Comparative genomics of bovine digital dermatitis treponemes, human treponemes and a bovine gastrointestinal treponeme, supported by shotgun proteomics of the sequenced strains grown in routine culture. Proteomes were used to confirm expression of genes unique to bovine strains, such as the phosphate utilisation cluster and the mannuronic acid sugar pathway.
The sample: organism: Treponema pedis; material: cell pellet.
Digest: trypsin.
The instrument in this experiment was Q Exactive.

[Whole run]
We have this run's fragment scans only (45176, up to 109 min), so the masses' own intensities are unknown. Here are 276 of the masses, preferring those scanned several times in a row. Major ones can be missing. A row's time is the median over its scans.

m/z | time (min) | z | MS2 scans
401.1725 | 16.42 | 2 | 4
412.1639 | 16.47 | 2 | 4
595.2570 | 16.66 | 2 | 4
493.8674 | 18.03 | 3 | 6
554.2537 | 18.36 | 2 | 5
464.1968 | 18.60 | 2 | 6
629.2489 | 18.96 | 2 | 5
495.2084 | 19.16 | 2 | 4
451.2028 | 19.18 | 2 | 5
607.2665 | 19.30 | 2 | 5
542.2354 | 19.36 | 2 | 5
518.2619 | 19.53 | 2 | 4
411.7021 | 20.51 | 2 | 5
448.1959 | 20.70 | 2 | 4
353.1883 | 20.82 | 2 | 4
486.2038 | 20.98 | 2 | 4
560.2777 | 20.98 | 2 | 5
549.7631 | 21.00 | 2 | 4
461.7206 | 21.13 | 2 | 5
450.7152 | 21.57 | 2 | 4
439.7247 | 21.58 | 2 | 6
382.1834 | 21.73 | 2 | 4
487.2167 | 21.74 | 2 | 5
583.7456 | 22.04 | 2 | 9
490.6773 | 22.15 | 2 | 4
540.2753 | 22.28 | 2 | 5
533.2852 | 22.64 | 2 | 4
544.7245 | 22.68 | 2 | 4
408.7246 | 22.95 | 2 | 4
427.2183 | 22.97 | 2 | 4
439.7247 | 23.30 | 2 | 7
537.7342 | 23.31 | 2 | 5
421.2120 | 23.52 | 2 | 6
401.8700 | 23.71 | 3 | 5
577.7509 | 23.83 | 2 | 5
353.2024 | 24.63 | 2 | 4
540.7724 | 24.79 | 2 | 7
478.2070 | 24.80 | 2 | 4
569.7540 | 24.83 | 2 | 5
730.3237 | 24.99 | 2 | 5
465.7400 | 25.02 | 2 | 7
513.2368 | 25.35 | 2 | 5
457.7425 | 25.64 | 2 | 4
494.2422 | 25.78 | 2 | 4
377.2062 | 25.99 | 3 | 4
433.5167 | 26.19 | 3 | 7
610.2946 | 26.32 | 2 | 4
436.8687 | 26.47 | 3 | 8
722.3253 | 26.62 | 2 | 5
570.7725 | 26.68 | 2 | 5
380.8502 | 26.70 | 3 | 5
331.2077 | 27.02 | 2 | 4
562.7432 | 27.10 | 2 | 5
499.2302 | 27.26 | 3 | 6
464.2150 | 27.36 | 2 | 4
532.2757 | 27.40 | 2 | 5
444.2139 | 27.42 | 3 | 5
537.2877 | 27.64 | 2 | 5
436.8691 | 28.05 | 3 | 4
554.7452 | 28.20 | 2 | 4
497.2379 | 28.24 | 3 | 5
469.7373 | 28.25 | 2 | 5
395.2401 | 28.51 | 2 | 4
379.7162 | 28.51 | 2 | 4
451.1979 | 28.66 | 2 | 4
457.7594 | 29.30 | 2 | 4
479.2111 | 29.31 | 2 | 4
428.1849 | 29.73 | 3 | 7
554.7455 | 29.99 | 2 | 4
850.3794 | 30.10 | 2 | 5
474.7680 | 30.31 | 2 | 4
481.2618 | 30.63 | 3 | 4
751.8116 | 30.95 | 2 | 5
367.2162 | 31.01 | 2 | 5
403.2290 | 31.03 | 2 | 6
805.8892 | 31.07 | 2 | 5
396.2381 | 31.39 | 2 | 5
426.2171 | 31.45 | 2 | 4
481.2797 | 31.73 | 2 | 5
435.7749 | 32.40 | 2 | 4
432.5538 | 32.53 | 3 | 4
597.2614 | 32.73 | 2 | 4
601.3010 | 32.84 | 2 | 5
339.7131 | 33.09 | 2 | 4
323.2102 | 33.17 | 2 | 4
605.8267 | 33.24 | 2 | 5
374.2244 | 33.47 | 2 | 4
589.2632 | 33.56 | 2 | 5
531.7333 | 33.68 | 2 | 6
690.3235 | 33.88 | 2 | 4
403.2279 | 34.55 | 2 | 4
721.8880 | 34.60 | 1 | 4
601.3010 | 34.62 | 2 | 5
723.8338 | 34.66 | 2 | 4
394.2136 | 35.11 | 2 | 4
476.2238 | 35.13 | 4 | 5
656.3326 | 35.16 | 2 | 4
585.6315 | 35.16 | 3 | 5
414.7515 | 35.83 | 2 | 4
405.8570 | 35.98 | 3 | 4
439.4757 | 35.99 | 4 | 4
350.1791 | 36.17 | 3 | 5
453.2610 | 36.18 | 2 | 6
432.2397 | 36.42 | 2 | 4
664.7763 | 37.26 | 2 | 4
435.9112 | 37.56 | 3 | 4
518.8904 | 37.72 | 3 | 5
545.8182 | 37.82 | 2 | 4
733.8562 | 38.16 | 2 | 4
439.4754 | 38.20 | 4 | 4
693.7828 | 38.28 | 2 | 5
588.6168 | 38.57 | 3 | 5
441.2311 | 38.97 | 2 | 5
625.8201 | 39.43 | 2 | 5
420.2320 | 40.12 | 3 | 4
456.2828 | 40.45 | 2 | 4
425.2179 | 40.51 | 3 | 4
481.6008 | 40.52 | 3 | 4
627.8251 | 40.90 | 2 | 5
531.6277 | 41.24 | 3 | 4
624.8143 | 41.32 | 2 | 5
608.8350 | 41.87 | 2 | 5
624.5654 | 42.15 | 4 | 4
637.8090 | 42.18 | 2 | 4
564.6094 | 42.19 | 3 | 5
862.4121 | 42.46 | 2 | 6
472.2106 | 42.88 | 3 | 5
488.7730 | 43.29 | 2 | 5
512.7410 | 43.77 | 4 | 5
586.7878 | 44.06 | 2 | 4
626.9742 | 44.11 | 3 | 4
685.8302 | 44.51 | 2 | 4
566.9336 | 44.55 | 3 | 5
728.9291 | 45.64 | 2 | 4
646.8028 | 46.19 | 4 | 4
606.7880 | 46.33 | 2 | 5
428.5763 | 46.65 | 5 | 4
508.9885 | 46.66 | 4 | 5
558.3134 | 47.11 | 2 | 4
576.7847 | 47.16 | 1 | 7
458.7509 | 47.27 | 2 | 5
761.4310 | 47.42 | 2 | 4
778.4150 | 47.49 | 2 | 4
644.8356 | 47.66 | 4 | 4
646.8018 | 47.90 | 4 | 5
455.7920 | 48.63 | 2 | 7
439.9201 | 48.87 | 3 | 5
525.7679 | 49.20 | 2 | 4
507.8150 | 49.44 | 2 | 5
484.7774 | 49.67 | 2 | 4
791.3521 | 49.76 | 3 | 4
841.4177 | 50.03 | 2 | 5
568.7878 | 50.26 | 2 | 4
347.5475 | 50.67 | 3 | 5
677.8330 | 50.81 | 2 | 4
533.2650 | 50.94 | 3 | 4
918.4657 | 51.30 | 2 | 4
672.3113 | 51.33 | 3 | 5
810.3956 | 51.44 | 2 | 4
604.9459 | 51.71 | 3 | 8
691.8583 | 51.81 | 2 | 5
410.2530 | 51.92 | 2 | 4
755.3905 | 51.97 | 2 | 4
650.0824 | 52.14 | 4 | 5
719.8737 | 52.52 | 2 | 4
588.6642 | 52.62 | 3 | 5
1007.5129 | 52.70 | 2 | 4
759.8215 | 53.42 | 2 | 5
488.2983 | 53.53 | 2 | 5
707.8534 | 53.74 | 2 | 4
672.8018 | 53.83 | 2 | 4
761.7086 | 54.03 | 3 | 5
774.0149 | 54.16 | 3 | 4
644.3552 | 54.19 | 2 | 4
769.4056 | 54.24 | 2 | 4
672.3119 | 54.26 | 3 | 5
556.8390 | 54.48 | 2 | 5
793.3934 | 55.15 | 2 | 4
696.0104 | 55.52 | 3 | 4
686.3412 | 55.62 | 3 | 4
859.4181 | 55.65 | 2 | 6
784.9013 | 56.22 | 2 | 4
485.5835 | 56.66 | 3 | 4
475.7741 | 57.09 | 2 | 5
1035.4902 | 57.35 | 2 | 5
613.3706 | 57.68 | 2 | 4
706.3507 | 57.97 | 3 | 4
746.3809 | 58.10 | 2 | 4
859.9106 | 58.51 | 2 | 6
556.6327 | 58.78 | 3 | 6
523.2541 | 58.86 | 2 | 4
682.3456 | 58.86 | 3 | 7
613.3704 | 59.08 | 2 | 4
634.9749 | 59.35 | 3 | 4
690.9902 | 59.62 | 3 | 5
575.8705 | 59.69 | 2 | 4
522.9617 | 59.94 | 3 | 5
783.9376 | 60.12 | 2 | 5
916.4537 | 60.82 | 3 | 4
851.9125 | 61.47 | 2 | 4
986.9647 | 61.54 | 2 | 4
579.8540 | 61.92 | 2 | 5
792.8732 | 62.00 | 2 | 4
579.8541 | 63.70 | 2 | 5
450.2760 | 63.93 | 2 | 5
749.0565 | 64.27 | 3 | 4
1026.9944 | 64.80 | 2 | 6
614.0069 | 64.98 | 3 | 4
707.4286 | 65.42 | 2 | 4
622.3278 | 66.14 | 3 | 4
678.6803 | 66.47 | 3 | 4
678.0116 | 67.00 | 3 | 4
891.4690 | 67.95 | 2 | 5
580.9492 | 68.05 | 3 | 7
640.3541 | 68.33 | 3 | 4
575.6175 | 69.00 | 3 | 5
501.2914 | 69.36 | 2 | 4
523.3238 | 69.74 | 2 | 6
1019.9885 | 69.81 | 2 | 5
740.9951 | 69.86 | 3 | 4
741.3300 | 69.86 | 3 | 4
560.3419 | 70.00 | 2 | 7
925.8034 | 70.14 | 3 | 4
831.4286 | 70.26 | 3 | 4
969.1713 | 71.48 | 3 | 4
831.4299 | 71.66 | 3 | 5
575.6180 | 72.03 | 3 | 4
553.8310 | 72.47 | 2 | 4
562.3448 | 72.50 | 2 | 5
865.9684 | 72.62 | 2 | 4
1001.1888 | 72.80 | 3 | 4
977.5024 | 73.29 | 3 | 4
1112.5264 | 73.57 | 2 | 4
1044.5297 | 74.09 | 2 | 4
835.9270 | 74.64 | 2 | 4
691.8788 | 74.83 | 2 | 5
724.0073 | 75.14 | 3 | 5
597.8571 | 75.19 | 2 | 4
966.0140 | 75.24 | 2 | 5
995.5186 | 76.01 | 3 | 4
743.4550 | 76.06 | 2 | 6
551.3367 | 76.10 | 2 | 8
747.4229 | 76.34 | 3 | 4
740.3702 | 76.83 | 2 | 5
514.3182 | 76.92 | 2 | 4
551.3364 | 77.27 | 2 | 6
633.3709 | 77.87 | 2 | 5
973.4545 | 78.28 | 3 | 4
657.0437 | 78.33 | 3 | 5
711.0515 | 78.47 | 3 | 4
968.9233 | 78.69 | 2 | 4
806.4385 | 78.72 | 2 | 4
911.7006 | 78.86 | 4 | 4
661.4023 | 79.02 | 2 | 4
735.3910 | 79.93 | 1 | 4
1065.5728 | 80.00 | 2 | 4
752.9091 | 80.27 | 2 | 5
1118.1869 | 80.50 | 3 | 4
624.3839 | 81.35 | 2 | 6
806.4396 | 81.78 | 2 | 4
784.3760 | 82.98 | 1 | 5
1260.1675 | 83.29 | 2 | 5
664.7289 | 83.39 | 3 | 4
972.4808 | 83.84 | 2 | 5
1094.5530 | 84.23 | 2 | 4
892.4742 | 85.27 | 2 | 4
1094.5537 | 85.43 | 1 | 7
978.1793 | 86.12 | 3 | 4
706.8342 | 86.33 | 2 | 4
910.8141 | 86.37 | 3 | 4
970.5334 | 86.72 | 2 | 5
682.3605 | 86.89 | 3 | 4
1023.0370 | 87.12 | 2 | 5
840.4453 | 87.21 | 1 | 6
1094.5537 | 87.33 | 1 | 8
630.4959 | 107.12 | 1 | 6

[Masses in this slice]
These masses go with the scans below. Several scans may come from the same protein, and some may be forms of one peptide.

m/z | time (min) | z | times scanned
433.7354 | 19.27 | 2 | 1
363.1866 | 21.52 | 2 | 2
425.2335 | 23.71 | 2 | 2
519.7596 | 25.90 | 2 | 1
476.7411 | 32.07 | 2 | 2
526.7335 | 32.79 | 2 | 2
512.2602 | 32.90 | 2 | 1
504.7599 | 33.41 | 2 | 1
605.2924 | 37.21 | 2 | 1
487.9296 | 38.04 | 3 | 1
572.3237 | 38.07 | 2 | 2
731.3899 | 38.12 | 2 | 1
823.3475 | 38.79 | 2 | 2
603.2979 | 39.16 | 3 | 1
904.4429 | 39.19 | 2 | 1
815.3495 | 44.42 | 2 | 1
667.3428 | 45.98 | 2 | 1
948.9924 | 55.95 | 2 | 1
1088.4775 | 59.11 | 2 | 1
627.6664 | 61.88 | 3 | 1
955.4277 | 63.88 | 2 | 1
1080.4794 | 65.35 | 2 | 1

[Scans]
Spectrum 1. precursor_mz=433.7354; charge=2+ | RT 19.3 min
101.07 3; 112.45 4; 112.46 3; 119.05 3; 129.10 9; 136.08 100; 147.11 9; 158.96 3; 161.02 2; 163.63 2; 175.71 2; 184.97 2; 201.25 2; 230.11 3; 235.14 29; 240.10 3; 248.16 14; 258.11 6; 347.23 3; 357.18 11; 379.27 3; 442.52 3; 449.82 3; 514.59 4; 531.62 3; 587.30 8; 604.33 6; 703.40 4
Matches:
#1 YVQEVTK: fairly high, 85%
Protein: Phosphatase/nucleotidase (TPE_0660, S6A320, Treponema pedis)
Explained peaks: 101.07 -> Q immonium, 129.10 -> y1-H2O, 136.08 -> Y immonium, 147.11 -> y1, 230.11 -> internal QE-CO, 235.14 -> a2, 240.10 -> internal QE-H2O, 248.16 -> y2, 258.11 -> internal QE, 347.23 -> y3, 357.18 -> internal VQE, 587.30 -> y5-NH3, 604.33 -> y5, 703.40 -> y6

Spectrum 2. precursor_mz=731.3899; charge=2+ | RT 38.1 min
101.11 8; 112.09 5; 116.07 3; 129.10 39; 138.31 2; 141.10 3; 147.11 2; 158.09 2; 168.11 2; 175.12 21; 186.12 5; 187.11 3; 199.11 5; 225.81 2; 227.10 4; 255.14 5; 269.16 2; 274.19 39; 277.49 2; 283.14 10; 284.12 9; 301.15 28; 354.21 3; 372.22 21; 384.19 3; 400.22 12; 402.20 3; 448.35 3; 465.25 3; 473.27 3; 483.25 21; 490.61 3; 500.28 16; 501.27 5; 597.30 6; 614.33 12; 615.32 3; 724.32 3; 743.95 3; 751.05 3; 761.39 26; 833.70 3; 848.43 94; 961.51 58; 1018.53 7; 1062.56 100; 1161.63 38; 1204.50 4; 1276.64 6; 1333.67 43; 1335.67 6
Matches:
#1 KGDVTISFNPEVR: high, 99%
Protein: Phosphatase/nucleotidase (TPE_0660, S6A320, Treponema pedis)
Explained peaks: 101.11 -> a1, 112.09 -> R-NH3 immonium, 158.09 -> y1-NH3, 168.11 -> b2-H2O, 175.12 -> y1, 186.12 -> b2, 199.11 -> internal PE-CO, 227.10 -> internal PE, 274.19 -> y2, 283.14 -> b3-H2O, 284.12 -> b3-NH3, 301.15 -> b3, 372.22 -> a4, 400.22 -> b4, 473.27 -> a5, 483.25 -> b5-H2O, 500.28 -> y4, 501.27 -> b5, 597.30 -> y5-NH3, 614.33 -> y5, 761.39 -> y6, 848.43 -> y7, 961.51 -> y8, 1062.56 -> y9, 1161.63 -> y10, 1333.67 -> y12

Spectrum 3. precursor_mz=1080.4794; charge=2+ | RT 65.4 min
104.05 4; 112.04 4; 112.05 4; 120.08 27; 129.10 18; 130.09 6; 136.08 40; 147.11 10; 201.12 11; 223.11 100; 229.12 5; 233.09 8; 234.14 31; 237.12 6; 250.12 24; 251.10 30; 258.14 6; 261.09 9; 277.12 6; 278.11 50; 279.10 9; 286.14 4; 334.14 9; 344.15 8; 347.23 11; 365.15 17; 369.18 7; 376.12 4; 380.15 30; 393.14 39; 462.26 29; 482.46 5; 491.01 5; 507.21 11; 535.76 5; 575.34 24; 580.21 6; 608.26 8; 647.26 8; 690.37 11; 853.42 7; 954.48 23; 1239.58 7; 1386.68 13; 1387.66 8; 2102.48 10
Matches:
#1 SYNYDMFEGVTYDIDISK: high, 99%
Protein: Phosphatase/nucleotidase (TPE_0660, S6A320, Treponema pedis)
Explained peaks: 104.05 -> M immonium, 120.08 -> F immonium, 129.10 -> y1-H2O, 130.09 -> y1-NH3, 136.08 -> Y immonium, 147.11 -> y1, 201.12 -> internal VT, 223.11 -> a2, 229.12 -> internal DI, 233.09 -> b2-H2O, 234.14 -> y2, 250.12 -> internal YN-CO, 251.10 -> b2, 258.14 -> internal GVT, 277.12 -> internal FE, 278.11 -> internal YN, 279.10 -> internal YD, 286.14 -> internal EGV, 334.14 -> internal FEG, 344.15 -> internal DID, 347.23 -> y3, 365.15 -> b3, 380.15 -> internal TYD, 393.14 -> internal NYD, 462.26 -> y4, 507.21 -> internal YDID, 575.34 -> y5, 690.37 -> y6, 954.48 -> y8, 1386.68 -> y12

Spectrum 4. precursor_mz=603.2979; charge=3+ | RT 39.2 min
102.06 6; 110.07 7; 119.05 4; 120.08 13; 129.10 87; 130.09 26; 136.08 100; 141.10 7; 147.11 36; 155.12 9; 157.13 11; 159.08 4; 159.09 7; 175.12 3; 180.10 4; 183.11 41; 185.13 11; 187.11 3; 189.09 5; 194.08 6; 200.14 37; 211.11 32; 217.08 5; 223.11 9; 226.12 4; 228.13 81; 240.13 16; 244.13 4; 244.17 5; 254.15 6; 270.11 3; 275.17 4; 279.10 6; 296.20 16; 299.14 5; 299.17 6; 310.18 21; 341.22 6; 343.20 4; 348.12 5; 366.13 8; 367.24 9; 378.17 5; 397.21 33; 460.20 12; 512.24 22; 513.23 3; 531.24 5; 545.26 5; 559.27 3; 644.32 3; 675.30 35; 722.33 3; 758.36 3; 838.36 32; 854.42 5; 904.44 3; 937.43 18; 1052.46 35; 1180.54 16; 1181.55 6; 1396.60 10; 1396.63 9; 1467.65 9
Matches:
#1 LNLASEKDVYYDSYK: high, 99%
Protein: Phosphatase/nucleotidase (TPE_0660, S6A320, Treponema pedis)
Explained peaks: 102.06 -> E immonium, 129.10 -> y1-H2O, 130.09 -> y1-NH3, 136.08 -> Y immonium, 147.11 -> y1, 157.13 -> internal LA-CO, 159.08 -> internal AS, 185.13 -> internal LA, 189.09 -> internal SE-CO, 200.14 -> a2, 211.11 -> b2-NH3, 217.08 -> internal SE, 228.13 -> b2, 244.13 -> internal KD, 279.10 -> internal YD, 299.17 -> internal NLA, 310.18 -> y2, 341.22 -> b3, 343.20 -> internal KDV, 348.12 -> internal YDS-H2O, 366.13 -> internal YDS, 378.17 -> internal DVY, 397.21 -> y3, 460.20 -> internal SEKD, 512.24 -> y4, 675.30 -> y5, 838.36 -> y6, 854.42 -> b8-NH3, 904.44 -> prec(2+), 937.43 -> y7, 1052.46 -> y8, 1396.63 -> y11

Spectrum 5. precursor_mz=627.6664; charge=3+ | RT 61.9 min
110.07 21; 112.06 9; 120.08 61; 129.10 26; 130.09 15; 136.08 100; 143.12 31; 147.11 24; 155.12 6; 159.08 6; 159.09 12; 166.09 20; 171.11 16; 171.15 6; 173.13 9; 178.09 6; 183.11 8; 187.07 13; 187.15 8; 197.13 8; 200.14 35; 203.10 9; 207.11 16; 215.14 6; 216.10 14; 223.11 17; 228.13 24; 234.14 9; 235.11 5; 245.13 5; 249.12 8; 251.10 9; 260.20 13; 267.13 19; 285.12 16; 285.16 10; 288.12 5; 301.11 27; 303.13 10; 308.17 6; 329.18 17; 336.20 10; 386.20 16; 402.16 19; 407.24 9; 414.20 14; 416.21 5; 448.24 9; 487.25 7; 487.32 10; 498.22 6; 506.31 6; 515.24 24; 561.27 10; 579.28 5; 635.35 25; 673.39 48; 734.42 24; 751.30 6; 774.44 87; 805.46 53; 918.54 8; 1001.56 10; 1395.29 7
Matches:
#1 YSNTLMGINITGENLLK: high, 99%
Protein: Phosphatase/nucleotidase (TPE_0660, S6A320, Treponema pedis)
Explained peaks: 129.10 -> y1-H2O, 130.09 -> y1-NH3, 136.08 -> Y immonium, 147.11 -> y1, 187.15 -> y3(2+), 223.11 -> a2, 251.10 -> b2, 260.20 -> y2, 285.12 -> internal SNT-H2O, 285.16 -> internal GIN, 288.12 -> internal TGE, 301.11 -> internal GEN, 303.13 -> internal SNT, 329.18 -> internal NTL, 386.20 -> internal NITG, 402.16 -> internal TGEN, 414.20 -> internal GENL, 487.32 -> y4, 561.27 -> b5-H2O, 579.28 -> b5, 673.39 -> y6, 774.44 -> y7, 1001.56 -> y9

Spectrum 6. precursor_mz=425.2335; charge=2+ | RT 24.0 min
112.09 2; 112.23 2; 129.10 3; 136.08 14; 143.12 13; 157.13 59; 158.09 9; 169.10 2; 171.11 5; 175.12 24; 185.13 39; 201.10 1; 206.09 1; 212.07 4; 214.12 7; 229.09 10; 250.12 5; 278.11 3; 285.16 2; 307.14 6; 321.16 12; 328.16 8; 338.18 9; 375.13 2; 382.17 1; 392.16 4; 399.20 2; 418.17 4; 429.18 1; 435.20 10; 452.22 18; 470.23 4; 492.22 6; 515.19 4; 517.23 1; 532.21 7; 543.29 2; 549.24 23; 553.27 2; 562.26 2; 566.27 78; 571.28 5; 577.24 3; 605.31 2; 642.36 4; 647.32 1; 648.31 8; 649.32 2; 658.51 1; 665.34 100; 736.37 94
Matches:
#1 LAVNNYR: high, 99%
Protein: Phosphatase/nucleotidase (TPE_0660, S6A320, Treponema pedis)
Explained peaks: 112.09 -> R-NH3 immonium, 136.08 -> Y immonium, 143.12 -> internal AV-CO, 157.13 -> a2, 158.09 -> y1-NH3, 171.11 -> internal AV, 175.12 -> y1, 185.13 -> b2, 201.10 -> internal NN-CO, 214.12 -> internal VN, 229.09 -> internal NN, 250.12 -> internal NY-CO, 278.11 -> internal NY, 285.16 -> internal AVN, 321.16 -> y2-NH3, 328.16 -> internal VNN, 338.18 -> y2, 392.16 -> internal NNY, 399.20 -> internal AVNN, 435.20 -> y3-NH3, 452.22 -> y3, 549.24 -> y4-NH3, 566.27 -> y4, 648.31 -> y5-NH3, 665.34 -> y5, 736.37 -> y6

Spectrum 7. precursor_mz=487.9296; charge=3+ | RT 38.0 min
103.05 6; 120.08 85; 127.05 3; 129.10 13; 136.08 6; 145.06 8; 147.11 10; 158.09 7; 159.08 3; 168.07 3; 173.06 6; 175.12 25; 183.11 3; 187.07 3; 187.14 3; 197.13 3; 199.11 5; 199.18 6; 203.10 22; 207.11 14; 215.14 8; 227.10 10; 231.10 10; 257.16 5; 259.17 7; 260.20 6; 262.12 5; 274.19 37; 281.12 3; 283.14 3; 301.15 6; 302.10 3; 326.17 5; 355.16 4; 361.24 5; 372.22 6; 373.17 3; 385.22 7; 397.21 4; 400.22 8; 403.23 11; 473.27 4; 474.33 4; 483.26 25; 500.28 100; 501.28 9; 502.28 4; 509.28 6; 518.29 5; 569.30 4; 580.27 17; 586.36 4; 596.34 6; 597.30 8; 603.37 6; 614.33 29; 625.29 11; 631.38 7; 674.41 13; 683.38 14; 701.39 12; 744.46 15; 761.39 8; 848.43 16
The same neutral mass as scan 2, at another charge and at about the same time. Recurring here: that scan's b3, b4, y1, y2, y4, y5 and y6.
Matches:
#1 KGDVTISFNPEVR: high, 99%
Protein: Phosphatase/nucleotidase (TPE_0660, S6A320, Treponema pedis)
Explained peaks: 120.08 -> F immonium, 145.06 -> internal GD-CO, 158.09 -> y1-NH3, 173.06 -> internal GD, 175.12 -> y1, 187.14 -> internal TI-CO, 197.13 -> internal TI-H2O, 199.11 -> internal PE-CO, 215.14 -> internal TI, 227.10 -> internal PE, 257.16 -> y2-NH3, 262.12 -> internal FN, 274.19 -> y2, 283.14 -> b3-H2O, 301.15 -> b3, 326.17 -> internal PEV, 372.22 -> a4, 373.17 -> internal GDVT, 385.22 -> y3-H2O, 400.22 -> b4, 403.23 -> y3, 483.26 -> b5-H2O, 500.28 -> y4, 596.34 -> b6-H2O, 597.30 -> y5-NH3, 614.33 -> y5, 683.38 -> b7-H2O, 701.39 -> b7, 761.39 -> y6

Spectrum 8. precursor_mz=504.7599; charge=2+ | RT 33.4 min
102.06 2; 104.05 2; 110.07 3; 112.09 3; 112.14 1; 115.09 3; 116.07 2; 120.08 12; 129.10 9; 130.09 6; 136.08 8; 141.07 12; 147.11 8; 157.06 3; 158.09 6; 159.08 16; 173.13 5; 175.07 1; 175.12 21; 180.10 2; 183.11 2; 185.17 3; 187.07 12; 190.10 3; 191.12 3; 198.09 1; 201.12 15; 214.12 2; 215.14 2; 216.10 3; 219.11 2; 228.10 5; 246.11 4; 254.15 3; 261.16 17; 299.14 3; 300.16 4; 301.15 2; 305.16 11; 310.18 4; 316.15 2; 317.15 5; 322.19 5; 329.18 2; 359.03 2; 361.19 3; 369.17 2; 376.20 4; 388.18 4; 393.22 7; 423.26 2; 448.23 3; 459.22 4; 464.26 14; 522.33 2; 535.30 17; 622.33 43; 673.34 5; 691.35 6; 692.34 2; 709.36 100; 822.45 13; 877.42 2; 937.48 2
Matches:
#1 ADISSAAAFR: high, 99%
Protein: Phosphatase/nucleotidase (TPE_0660, S6A320, Treponema pedis)
Explained peaks: 112.09 -> R-NH3 immonium, 120.08 -> F immonium, 157.06 -> internal SS-H2O, 158.09 -> y1-NH3, 159.08 -> a2, 173.13 -> internal IS-CO, 175.07 -> internal SS, 175.12 -> y1, 183.11 -> internal IS-H2O, 187.07 -> b2, 191.12 -> internal AF-CO, 201.12 -> internal IS, 214.12 -> internal AAA, 219.11 -> internal AF, 228.10 -> internal SSA-H2O, 246.11 -> internal SSA, 300.16 -> b3, 301.15 -> internal SAAA, 305.16 -> y2-NH3, 316.15 -> internal DIS, 317.15 -> internal SSAA, 322.19 -> y2, 361.19 -> internal AAAF, 369.17 -> b4-H2O, 376.20 -> y3-NH3, 393.22 -> y3, 464.26 -> y4, 535.30 -> y5, 622.33 -> y6, 691.35 -> y7-H2O, 692.34 -> y7-NH3, 709.36 -> y7, 822.45 -> y8, 937.48 -> y9

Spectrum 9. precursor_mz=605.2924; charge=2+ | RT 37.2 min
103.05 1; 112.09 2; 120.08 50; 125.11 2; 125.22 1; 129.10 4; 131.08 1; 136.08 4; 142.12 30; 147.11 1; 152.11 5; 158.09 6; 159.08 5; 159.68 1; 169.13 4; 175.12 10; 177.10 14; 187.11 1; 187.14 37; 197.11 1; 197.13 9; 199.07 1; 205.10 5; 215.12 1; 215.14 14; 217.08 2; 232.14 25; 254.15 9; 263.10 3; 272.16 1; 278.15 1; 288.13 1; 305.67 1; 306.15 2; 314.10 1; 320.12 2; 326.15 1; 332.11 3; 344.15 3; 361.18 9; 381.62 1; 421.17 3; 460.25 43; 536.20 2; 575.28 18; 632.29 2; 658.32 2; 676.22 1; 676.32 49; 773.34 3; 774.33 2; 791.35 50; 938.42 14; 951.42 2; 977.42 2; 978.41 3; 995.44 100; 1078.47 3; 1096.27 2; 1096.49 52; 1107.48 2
Matches:
#1 ITGFDTDVEGR: high, 99%
Protein: Phosphatase/nucleotidase (TPE_0660, S6A320, Treponema pedis)
Explained peaks: 112.09 -> R-NH3 immonium, 120.08 -> F immonium, 131.08 -> internal TG-CO, 158.09 -> y1-NH3, 159.08 -> internal TG, 175.12 -> y1, 177.10 -> internal GF-CO, 187.14 -> a2, 197.13 -> b2-H2O, 199.07 -> internal DT-H2O, 205.10 -> internal GF, 215.12 -> y2-NH3, 215.14 -> b2, 217.08 -> internal DT, 232.14 -> y2, 254.15 -> b3-H2O, 263.10 -> internal FD, 272.16 -> b3, 288.13 -> internal TGF-H2O, 306.15 -> internal TGF, 314.10 -> internal DTD-H2O, 320.12 -> internal GFD, 332.11 -> internal DTD, 344.15 -> y3-NH3, 361.18 -> y3, 421.17 -> internal TGFD, 460.25 -> y4, 575.28 -> y5, 658.32 -> y6-H2O, 676.32 -> y6, 773.34 -> y7-H2O, 774.33 -> y7-NH3, 791.35 -> y7, 938.42 -> y8, 995.44 -> y9, 1096.49 -> y10

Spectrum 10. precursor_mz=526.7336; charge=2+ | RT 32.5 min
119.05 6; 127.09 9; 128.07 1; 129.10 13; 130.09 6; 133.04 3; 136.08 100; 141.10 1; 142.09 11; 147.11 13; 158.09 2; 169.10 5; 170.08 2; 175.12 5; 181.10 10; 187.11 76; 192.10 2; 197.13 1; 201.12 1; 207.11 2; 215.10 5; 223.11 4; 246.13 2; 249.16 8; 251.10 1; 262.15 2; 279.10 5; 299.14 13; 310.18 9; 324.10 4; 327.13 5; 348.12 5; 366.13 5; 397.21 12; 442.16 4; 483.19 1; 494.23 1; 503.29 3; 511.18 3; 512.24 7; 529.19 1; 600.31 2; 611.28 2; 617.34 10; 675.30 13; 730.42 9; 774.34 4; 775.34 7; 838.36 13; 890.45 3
Relative to scan 4, the neutral mass is about 755.42 Da lighter. Recurring here: scan 4's y1, y2, y3, y4, y5 and y6.
Matches:
#1 DVYYDSYK: high, 99%
Protein: Phosphatase/nucleotidase (TPE_0660, S6A320, Treponema pedis)
Explained peaks: 129.10 -> y1-H2O, 130.09 -> y1-NH3, 136.08 -> Y immonium, 147.11 -> y1, 187.11 -> a2, 215.10 -> b2, 223.11 -> internal SY-CO, 251.10 -> internal SY, 279.10 -> internal YD, 299.14 -> internal YY-CO, 310.18 -> y2, 327.13 -> internal YY, 348.12 -> internal YDS-H2O, 366.13 -> internal YDS, 397.21 -> y3, 442.16 -> internal YYD, 494.23 -> y4-H2O, 512.24 -> y4, 529.19 -> internal YYDS, 675.30 -> y5, 838.36 -> y6

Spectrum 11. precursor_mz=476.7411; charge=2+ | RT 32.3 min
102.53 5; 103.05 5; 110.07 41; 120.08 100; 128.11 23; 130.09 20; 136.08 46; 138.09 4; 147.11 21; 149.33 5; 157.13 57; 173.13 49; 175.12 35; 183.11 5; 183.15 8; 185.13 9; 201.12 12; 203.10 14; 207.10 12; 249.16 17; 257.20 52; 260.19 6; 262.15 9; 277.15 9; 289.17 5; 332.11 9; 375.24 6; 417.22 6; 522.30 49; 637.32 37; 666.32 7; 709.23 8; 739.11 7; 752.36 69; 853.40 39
Matches:
#1 VTDDFISR: high, 99%
Protein: Phosphatase/nucleotidase (TPE_0660, S6A320, Treponema pedis)
Explained peaks: 120.08 -> F immonium, 173.13 -> a2, 175.12 -> y1, 183.11 -> b2-H2O, 201.12 -> b2, 262.15 -> y2, 332.11 -> internal TDD, 375.24 -> y3, 522.30 -> y4, 637.32 -> y5, 752.36 -> y6, 853.40 -> y7

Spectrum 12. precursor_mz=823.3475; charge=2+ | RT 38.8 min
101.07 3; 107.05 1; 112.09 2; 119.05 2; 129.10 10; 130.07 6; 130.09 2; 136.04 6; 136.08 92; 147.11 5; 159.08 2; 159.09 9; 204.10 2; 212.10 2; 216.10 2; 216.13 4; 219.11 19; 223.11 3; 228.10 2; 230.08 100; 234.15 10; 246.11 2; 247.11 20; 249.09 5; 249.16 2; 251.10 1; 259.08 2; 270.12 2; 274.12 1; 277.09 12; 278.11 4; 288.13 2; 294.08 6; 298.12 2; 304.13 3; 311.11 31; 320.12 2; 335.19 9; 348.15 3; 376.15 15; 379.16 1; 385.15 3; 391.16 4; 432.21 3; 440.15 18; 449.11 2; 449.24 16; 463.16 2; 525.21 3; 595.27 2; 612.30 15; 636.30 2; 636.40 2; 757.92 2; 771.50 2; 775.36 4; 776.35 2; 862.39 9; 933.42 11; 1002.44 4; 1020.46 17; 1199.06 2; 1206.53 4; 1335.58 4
Matches:
#1 YM(ox)EWSASYYNTSK: high, 99%
Protein: Phosphatase/nucleotidase (TPE_0660, S6A320, Treponema pedis)
Explained peaks: 129.10 -> y1-H2O, 130.09 -> y1-NH3, 136.08 -> Y immonium, 147.11 -> y1, 159.09 -> W immonium, 216.10 -> internal NT, 216.13 -> y2-H2O, 223.11 -> internal SY-CO, 228.10 -> internal SAS-H2O, 234.15 -> y2, 246.11 -> internal SAS, 247.11 -> b2-CH4SO, 249.09 -> internal M(ox)E-CO, 251.10 -> internal SY, 259.08 -> internal M(ox)E-H2O, 274.12 -> internal WS, 277.09 -> internal M(ox)E, 278.11 -> internal YN, 311.11 -> b2, 335.19 -> y3, 376.15 -> b3-CH4SO, 379.16 -> internal YNT, 432.21 -> y4-NH3, 440.15 -> b3, 449.24 -> y4, 595.27 -> y5-NH3, 612.30 -> y5, 775.36 -> y6, 862.39 -> y7, 933.42 -> y8, 1002.44 -> y9-H2O, 1020.46 -> y9, 1206.53 -> y10, 1335.58 -> y11

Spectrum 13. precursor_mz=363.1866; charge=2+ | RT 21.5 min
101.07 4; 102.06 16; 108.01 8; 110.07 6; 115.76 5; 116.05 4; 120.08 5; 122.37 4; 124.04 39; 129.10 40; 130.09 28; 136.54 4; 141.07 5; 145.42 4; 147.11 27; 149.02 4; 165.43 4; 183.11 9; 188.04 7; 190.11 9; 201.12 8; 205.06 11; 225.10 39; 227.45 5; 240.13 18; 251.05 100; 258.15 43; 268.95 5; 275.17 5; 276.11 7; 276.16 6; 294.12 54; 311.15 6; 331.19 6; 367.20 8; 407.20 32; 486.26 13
Matches: unknown

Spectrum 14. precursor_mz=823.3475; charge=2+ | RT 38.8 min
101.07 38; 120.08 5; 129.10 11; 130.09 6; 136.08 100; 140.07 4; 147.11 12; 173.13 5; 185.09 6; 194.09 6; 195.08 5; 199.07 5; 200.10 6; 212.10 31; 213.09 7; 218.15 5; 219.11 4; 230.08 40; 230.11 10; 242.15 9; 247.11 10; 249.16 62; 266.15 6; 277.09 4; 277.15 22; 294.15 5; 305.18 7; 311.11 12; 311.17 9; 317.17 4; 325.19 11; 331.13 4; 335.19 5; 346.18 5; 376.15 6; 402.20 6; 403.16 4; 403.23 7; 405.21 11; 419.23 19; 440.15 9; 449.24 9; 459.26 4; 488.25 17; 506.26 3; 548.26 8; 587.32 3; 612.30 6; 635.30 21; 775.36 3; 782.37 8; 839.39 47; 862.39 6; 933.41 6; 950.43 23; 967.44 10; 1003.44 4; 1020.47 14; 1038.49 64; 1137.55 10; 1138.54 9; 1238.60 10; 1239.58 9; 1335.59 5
The same precursor as scan 12 and at about the same time. Shared peaks include that scan's y1, y3, y4, y5, y6, y7, y9 and y11.
Matches:
#1 YM(ox)EWSASYYNTSK: high, 99%
Protein: Phosphatase/nucleotidase (TPE_0660, S6A320, Treponema pedis)
Explained peaks: 129.10 -> y1-H2O, 130.09 -> y1-NH3, 136.08 -> Y immonium, 147.11 -> y1, 247.11 -> b2-CH4SO, 311.11 -> b2, 335.19 -> y3, 376.15 -> b3-CH4SO, 403.16 -> internal EWS, 440.15 -> b3, 449.24 -> y4, 612.30 -> y5, 775.36 -> y6, 862.39 -> y7, 1003.44 -> y9-NH3, 1020.47 -> y9, 1335.59 -> y11
Likely also present: YLQTVAQGFSENSAK/2 at m/z 821.91, with 218.15 -> y2, 277.15 -> b2, 305.18 -> y3, 405.21 -> b3, 419.23 -> y4, 506.26 -> b4, 548.26 -> y5, 635.30 -> y6, 782.37 -> y7, 839.39 -> y8, 1038.49 -> y10, 1137.55 -> y11, 1238.60 -> y12

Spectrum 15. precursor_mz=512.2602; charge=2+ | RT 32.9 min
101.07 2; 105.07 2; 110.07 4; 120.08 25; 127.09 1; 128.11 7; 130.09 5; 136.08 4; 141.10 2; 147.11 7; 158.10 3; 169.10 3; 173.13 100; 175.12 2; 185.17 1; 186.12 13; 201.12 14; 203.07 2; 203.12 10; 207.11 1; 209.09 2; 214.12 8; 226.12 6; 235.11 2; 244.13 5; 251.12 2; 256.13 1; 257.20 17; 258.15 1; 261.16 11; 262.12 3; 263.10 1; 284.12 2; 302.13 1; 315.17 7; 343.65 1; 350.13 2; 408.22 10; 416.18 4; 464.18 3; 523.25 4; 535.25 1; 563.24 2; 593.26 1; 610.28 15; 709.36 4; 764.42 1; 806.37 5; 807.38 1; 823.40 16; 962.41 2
Matches:
#1 SINVSDFNK: high, 99%
Protein: Phosphatase/nucleotidase (TPE_0660, S6A320, Treponema pedis)
Explained peaks: 120.08 -> F immonium, 130.09 -> y1-NH3, 147.11 -> y1, 173.13 -> a2, 186.12 -> internal NV-CO, 201.12 -> b2, 203.07 -> internal SD, 214.12 -> internal NV, 235.11 -> internal DF-CO, 244.13 -> y2-NH3, 261.16 -> y2, 262.12 -> internal FN, 263.10 -> internal DF, 284.12 -> internal VSD-H2O, 302.13 -> internal VSD, 315.17 -> b3, 350.13 -> internal SDF, 408.22 -> y3, 416.18 -> internal NVSD, 464.18 -> internal SDFN, 523.25 -> y4, 593.26 -> y5-NH3, 610.28 -> y5, 709.36 -> y6, 806.37 -> y7-NH3, 823.40 -> y7

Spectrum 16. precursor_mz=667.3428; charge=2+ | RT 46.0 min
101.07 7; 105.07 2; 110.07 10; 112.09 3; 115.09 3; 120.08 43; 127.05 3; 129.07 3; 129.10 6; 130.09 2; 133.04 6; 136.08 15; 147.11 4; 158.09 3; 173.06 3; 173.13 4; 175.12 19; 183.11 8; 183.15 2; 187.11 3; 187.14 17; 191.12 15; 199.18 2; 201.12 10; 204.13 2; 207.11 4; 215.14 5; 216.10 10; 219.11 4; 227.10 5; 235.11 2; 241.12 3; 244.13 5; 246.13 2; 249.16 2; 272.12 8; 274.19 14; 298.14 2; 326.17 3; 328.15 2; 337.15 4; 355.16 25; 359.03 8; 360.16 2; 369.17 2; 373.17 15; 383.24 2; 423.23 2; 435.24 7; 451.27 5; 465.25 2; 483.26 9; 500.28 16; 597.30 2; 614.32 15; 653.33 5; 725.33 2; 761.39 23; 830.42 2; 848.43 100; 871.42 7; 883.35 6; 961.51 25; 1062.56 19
Compared with scan 2, the neutral mass is about 128.09 Da lighter. Shared peaks include scan 2's y1, y2, y4, y5, y6, y7, y8 and y9. Shifted by that mass: scan 2's b3 to 173.06 (b2 here), b4 to 272.12 (b3 here), b5 to 373.17 (b4 here).
Matches:
#1 GDVTISFNPEVR: high, 99%
Protein: Phosphatase/nucleotidase (TPE_0660, S6A320, Treponema pedis)
Explained peaks: 112.09 -> R-NH3 immonium, 120.08 -> F immonium, 158.09 -> y1-NH3, 173.06 -> b2, 173.13 -> internal VT-CO, 175.12 -> y1, 183.11 -> internal VT-H2O, 187.14 -> internal TI-CO, 201.12 -> internal VT, 207.11 -> internal SF-CO, 215.14 -> internal TI, 227.10 -> internal PE, 235.11 -> internal SF, 244.13 -> a3, 272.12 -> b3, 274.19 -> y2, 326.17 -> internal PEV, 355.16 -> b4-H2O, 373.17 -> b4, 483.26 -> y4-NH3, 500.28 -> y4, 597.30 -> y5-NH3, 614.32 -> y5, 761.39 -> y6, 830.42 -> y7-H2O, 848.43 -> y7, 961.51 -> y8, 1062.56 -> y9

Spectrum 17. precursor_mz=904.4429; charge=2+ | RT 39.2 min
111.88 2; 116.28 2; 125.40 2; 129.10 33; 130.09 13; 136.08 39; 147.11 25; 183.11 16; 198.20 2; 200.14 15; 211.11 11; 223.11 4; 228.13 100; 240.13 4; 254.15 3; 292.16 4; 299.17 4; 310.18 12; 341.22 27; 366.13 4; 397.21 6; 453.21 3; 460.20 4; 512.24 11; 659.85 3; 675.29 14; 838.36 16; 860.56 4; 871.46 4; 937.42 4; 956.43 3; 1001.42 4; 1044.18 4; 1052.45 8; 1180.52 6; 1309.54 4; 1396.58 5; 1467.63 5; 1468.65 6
The same neutral mass as scan 4, in a different charge state and at about the same time. The peaks in common include scan 4's y1, y2, y3, y4, y5, y6, y7 and y8.
Matches:
#1 LNLASEKDVYYDSYK: high, 99%
Protein: Phosphatase/nucleotidase (TPE_0660, S6A320, Treponema pedis)
Explained peaks: 129.10 -> y1-H2O, 130.09 -> y1-NH3, 136.08 -> Y immonium, 147.11 -> y1, 200.14 -> a2, 211.11 -> b2-NH3, 228.13 -> b2, 292.16 -> y2-H2O, 299.17 -> internal NLA, 310.18 -> y2, 341.22 -> b3, 366.13 -> internal YDS, 397.21 -> y3, 460.20 -> internal SEKD, 512.24 -> y4, 675.29 -> y5, 838.36 -> y6, 871.46 -> b8, 937.42 -> y7, 1052.45 -> y8

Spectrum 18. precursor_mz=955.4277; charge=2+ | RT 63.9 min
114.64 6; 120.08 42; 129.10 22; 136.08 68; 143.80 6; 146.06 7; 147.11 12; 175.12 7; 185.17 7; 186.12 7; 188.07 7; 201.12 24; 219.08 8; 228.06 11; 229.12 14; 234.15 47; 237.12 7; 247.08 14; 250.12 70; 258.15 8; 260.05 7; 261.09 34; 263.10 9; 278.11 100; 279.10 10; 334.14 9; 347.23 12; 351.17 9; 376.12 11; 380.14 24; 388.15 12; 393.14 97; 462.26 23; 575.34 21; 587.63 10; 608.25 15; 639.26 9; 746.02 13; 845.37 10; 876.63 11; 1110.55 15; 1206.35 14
Relative to scan 3, this peptide measures about 250.10 Da lighter. Shared peaks include that scan's y1, y2, y3, y4 and y5.
Matches:
#1 NYDMFEGVTYDIDISK: high, 99%
Protein: Phosphatase/nucleotidase (TPE_0660, S6A320, Treponema pedis)
Explained peaks: 120.08 -> F immonium, 129.10 -> y1-H2O, 136.08 -> Y immonium, 147.11 -> y1, 201.12 -> internal VT, 219.08 -> internal DM-CO, 229.12 -> internal DI, 234.15 -> y2, 247.08 -> internal DM, 250.12 -> a2, 258.15 -> internal GVT, 261.09 -> b2-NH3, 278.11 -> b2, 279.10 -> internal YD, 334.14 -> internal FEG, 347.23 -> y3, 376.12 -> b3-NH3, 380.14 -> internal TYD, 393.14 -> b3, 462.26 -> y4, 575.34 -> y5, 1110.55 -> y10

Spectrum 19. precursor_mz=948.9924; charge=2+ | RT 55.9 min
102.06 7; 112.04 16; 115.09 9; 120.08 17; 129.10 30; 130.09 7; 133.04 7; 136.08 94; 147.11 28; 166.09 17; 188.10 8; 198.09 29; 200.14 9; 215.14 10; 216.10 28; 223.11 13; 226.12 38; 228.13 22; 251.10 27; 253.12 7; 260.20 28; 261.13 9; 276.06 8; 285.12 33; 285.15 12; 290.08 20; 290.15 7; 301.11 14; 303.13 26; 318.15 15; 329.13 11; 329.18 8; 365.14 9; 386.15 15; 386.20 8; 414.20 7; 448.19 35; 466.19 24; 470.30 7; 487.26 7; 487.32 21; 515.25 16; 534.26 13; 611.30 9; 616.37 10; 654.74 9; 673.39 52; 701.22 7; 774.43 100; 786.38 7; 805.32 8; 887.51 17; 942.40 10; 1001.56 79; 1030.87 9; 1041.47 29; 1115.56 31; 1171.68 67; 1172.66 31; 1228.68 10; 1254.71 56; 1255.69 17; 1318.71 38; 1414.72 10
Compared with scan 5, the neutral mass is about 15.99 Da heavier. Shared peaks include scan 5's b2, y1, y2, y4, y6, y7 and y9.
Matches:
#1 YSNTLM(ox)GINITGENLLK: high, 99%
Protein: Phosphatase/nucleotidase (TPE_0660, S6A320, Treponema pedis)
Explained peaks: 102.06 -> E immonium, 129.10 -> y1-H2O, 130.09 -> y1-NH3, 136.08 -> Y immonium, 147.11 -> y1, 188.10 -> internal NT-CO, 198.09 -> internal NT-H2O, 200.14 -> internal IN-CO, 215.14 -> internal TL, 216.10 -> internal NT, 223.11 -> a2, 228.13 -> internal IN, 251.10 -> b2, 260.20 -> y2, 261.13 -> internal LM(ox), 285.12 -> internal SNT-H2O, 285.15 -> internal GIN, 301.11 -> internal GEN, 303.13 -> internal SNT, 318.15 -> internal LM(ox)G, 329.18 -> internal NTL, 365.14 -> b3, 386.20 -> internal NITG, 414.20 -> internal GENL, 448.19 -> b4-H2O, 466.19 -> b4, 470.30 -> y4-NH3, 487.32 -> y4, 616.37 -> y5, 673.39 -> y6, 774.43 -> y7, 887.51 -> y8, 1001.56 -> y9, 1171.68 -> y11, 1318.71 -> y12

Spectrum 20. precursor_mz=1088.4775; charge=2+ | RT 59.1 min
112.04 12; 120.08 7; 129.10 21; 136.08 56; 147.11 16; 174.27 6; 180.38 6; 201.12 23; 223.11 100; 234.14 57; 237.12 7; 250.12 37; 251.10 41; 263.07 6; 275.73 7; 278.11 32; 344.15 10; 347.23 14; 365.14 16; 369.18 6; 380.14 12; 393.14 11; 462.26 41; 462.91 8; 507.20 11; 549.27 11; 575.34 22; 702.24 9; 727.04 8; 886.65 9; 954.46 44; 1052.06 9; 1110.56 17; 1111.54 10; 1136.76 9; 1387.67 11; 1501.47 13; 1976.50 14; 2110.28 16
Compared with scan 3, the neutral mass is about 16.00 Da heavier. Recurring here: scan 3's b2, b3, y1, y2, y3, y4, y5 and y8.
Matches:
#1 SYNYDM(ox)FEGVTYDIDISK: high, 99%
Protein: Phosphatase/nucleotidase (TPE_0660, S6A320, Treponema pedis)
Explained peaks: 120.08 -> F immonium, 129.10 -> y1-H2O, 136.08 -> Y immonium, 147.11 -> y1, 201.12 -> internal VT, 223.11 -> a2, 234.14 -> y2, 250.12 -> internal YN-CO, 251.10 -> b2, 263.07 -> internal DM(ox), 278.11 -> internal YN, 344.15 -> internal DID, 347.23 -> y3, 365.14 -> b3, 380.14 -> internal TYD, 393.14 -> internal NYD, 462.26 -> y4, 507.20 -> internal YDID, 575.34 -> y5, 954.46 -> y8, 1110.56 -> y10

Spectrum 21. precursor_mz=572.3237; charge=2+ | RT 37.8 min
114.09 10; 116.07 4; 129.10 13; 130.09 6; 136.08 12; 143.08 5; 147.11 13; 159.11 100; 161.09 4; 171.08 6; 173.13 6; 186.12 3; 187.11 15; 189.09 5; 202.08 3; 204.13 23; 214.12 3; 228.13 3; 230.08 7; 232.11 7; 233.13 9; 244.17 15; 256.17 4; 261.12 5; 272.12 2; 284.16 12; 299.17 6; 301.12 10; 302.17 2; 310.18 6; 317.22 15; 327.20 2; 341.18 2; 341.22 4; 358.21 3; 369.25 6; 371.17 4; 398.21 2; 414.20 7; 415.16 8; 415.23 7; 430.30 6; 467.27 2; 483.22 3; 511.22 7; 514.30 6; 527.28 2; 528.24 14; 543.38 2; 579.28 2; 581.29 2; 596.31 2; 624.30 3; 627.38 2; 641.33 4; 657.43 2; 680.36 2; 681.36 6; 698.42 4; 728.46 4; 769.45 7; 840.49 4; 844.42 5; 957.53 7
Matches:
#1 SVNDANLIIGK: high, 99%
Protein: Phosphatase/nucleotidase (TPE_0660, S6A320, Treponema pedis)
Explained peaks: 129.10 -> y1-H2O, 130.09 -> y1-NH3, 147.11 -> y1, 159.11 -> a2, 186.12 -> y2-H2O, 187.11 -> b2, 202.08 -> internal ND-CO, 204.13 -> y2, 214.12 -> internal VN, 228.13 -> internal NL, 230.08 -> internal ND, 299.17 -> internal ANL, 301.12 -> internal NDA, 317.22 -> y3, 341.22 -> internal NLI, 414.20 -> internal DANL, 415.16 -> internal NDAN, 430.30 -> y4, 543.38 -> y5, 657.43 -> y6, 728.46 -> y7, 957.53 -> y9
Likely also present: STLAAAIVGNPK/2 at m/z 571.33, with 189.09 -> b2, 244.17 -> y2, 302.17 -> b3, 358.21 -> y3, 415.23 -> y4, 514.30 -> y5, 627.38 -> y6, 698.42 -> y7, 769.45 -> y8, 840.49 -> y9

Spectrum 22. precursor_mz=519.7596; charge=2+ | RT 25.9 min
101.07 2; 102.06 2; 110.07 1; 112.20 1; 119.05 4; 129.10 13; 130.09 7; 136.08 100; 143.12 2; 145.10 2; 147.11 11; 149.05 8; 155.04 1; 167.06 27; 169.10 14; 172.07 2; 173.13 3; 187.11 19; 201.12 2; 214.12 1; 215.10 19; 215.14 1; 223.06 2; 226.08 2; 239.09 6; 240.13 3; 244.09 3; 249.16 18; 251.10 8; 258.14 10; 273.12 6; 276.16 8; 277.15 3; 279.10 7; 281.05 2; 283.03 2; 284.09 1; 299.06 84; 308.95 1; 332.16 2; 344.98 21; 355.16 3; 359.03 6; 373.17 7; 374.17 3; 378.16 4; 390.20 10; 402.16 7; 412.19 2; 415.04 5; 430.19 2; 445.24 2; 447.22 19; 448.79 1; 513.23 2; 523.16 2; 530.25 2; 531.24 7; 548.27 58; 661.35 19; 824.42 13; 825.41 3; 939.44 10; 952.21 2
Matches:
#1 VDYITGNEK: high, 99%
Protein: Phosphatase/nucleotidase (TPE_0660, S6A320, Treponema pedis)
Explained peaks: 102.06 -> E immonium, 129.10 -> y1-H2O, 130.09 -> y1-NH3, 136.08 -> Y immonium, 147.11 -> y1, 172.07 -> internal GN, 187.11 -> a2, 215.10 -> b2, 215.14 -> internal IT, 226.08 -> internal NE-H2O, 244.09 -> internal NE, 249.16 -> internal YI-CO, 251.10 -> internal DY-CO, 258.14 -> y2-H2O, 273.12 -> internal TGN, 276.16 -> y2, 277.15 -> internal YI, 279.10 -> internal DY, 373.17 -> y3-NH3, 378.16 -> b3, 390.20 -> y3, 402.16 -> internal TGNE, 430.19 -> y4-NH3, 447.22 -> y4, 530.25 -> y5-H2O, 531.24 -> y5-NH3, 548.27 -> y5, 661.35 -> y6, 824.42 -> y7, 939.44 -> y8

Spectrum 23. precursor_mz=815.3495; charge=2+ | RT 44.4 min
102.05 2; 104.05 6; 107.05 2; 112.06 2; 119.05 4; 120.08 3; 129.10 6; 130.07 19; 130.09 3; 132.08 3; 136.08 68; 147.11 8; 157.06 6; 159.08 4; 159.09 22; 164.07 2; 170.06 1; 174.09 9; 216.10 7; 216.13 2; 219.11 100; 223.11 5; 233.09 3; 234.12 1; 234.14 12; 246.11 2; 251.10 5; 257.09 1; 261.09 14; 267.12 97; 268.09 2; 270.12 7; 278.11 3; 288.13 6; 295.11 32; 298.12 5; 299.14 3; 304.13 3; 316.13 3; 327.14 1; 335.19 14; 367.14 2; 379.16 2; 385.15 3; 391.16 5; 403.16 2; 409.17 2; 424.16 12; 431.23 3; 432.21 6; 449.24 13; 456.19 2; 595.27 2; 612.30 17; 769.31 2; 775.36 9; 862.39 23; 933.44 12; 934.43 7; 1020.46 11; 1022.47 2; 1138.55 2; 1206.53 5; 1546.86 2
Against scan 12, the neutral mass is about 16.00 Da lighter. Recurring here: that scan's y3, y4, y5, y6, y7, y8, y9 and y10. Moved by the same mass: scan 12's b2 to 295.11, b3 to 424.16.
Matches:
#1 YMEWSASYYNTSK: high, 99%
Protein: Phosphatase/nucleotidase (TPE_0660, S6A320, Treponema pedis)
Explained peaks: 102.05 -> E immonium, 104.05 -> M immonium, 129.10 -> y1-H2O, 130.09 -> y1-NH3, 136.08 -> Y immonium, 147.11 -> y1, 159.08 -> internal SA, 159.09 -> W immonium, 216.10 -> internal NT, 216.13 -> y2-H2O, 223.11 -> internal SY-CO, 233.09 -> internal ME-CO, 234.14 -> y2, 246.11 -> internal SAS, 251.10 -> internal SY, 261.09 -> internal ME, 267.12 -> a2, 278.11 -> internal YN, 288.13 -> internal EW-CO, 295.11 -> b2, 298.12 -> internal EW-H2O, 299.14 -> internal YY-CO, 316.13 -> internal EW, 327.14 -> internal YY, 335.19 -> y3, 379.16 -> internal YNT, 409.17 -> internal SASY, 424.16 -> b3, 431.23 -> y4-H2O, 432.21 -> y4-NH3, 449.24 -> y4, 595.27 -> y5-NH3, 612.30 -> y5, 775.36 -> y6, 862.39 -> y7, 933.44 -> y8, 1020.46 -> y9, 1206.53 -> y10

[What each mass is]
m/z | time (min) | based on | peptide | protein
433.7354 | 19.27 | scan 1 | YVQEVTK | Phosphatase/nucleotidase (S6A320)
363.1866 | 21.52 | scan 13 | unassigned | -
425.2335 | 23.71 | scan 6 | LAVNNYR | Phosphatase/nucleotidase (S6A320)
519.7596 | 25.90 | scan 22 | VDYITGNEK | Phosphatase/nucleotidase (S6A320)
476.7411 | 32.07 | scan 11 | VTDDFISR | Phosphatase/nucleotidase (S6A320)
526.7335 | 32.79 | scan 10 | DVYYDSYK | Phosphatase/nucleotidase (S6A320)
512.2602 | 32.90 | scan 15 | SINVSDFNK | Phosphatase/nucleotidase (S6A320)
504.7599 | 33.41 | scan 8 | ADISSAAAFR | Phosphatase/nucleotidase (S6A320)
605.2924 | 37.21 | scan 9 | ITGFDTDVEGR | Phosphatase/nucleotidase (S6A320)
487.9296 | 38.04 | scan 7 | KGDVTISFNPEVR | Phosphatase/nucleotidase (S6A320)
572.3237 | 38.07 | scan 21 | SVNDANLIIGK | Phosphatase/nucleotidase (S6A320)
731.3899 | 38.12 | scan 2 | KGDVTISFNPEVR | Phosphatase/nucleotidase (S6A320)
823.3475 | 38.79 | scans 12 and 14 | YM(ox)EWSASYYNTSK | Phosphatase/nucleotidase (S6A320)
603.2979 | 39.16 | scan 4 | LNLASEKDVYYDSYK | Phosphatase/nucleotidase (S6A320)
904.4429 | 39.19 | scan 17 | LNLASEKDVYYDSYK | Phosphatase/nucleotidase (S6A320)
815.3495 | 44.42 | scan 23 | YMEWSASYYNTSK | Phosphatase/nucleotidase (S6A320)
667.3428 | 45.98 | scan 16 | GDVTISFNPEVR | Phosphatase/nucleotidase (S6A320)
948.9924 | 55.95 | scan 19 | YSNTLM(ox)GINITGENLLK | Phosphatase/nucleotidase (S6A320)
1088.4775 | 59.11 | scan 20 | SYNYDM(ox)FEGVTYDIDISK | Phosphatase/nucleotidase (S6A320)
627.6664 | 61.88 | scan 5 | YSNTLMGINITGENLLK | Phosphatase/nucleotidase (S6A320)
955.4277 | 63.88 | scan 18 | NYDMFEGVTYDIDISK | Phosphatase/nucleotidase (S6A320)
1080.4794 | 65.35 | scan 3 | SYNYDMFEGVTYDIDISK | Phosphatase/nucleotidase (S6A320)

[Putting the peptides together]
- Scans 1, 2, 3, 4, 5, 6, 7, 8, 9, 10, 11, 12, 14, 15, 16, 17, 18, 19, 20, 21, 22 and 23: 16 peptides of Phosphatase/nucleotidase (TPE_0660, S6A320, Treponema pedis). These scans cover residues 361-388, 416-425, 446-506, 530-536, 543-557, 572-578, 591-601 and 628-636 of its 636 residues.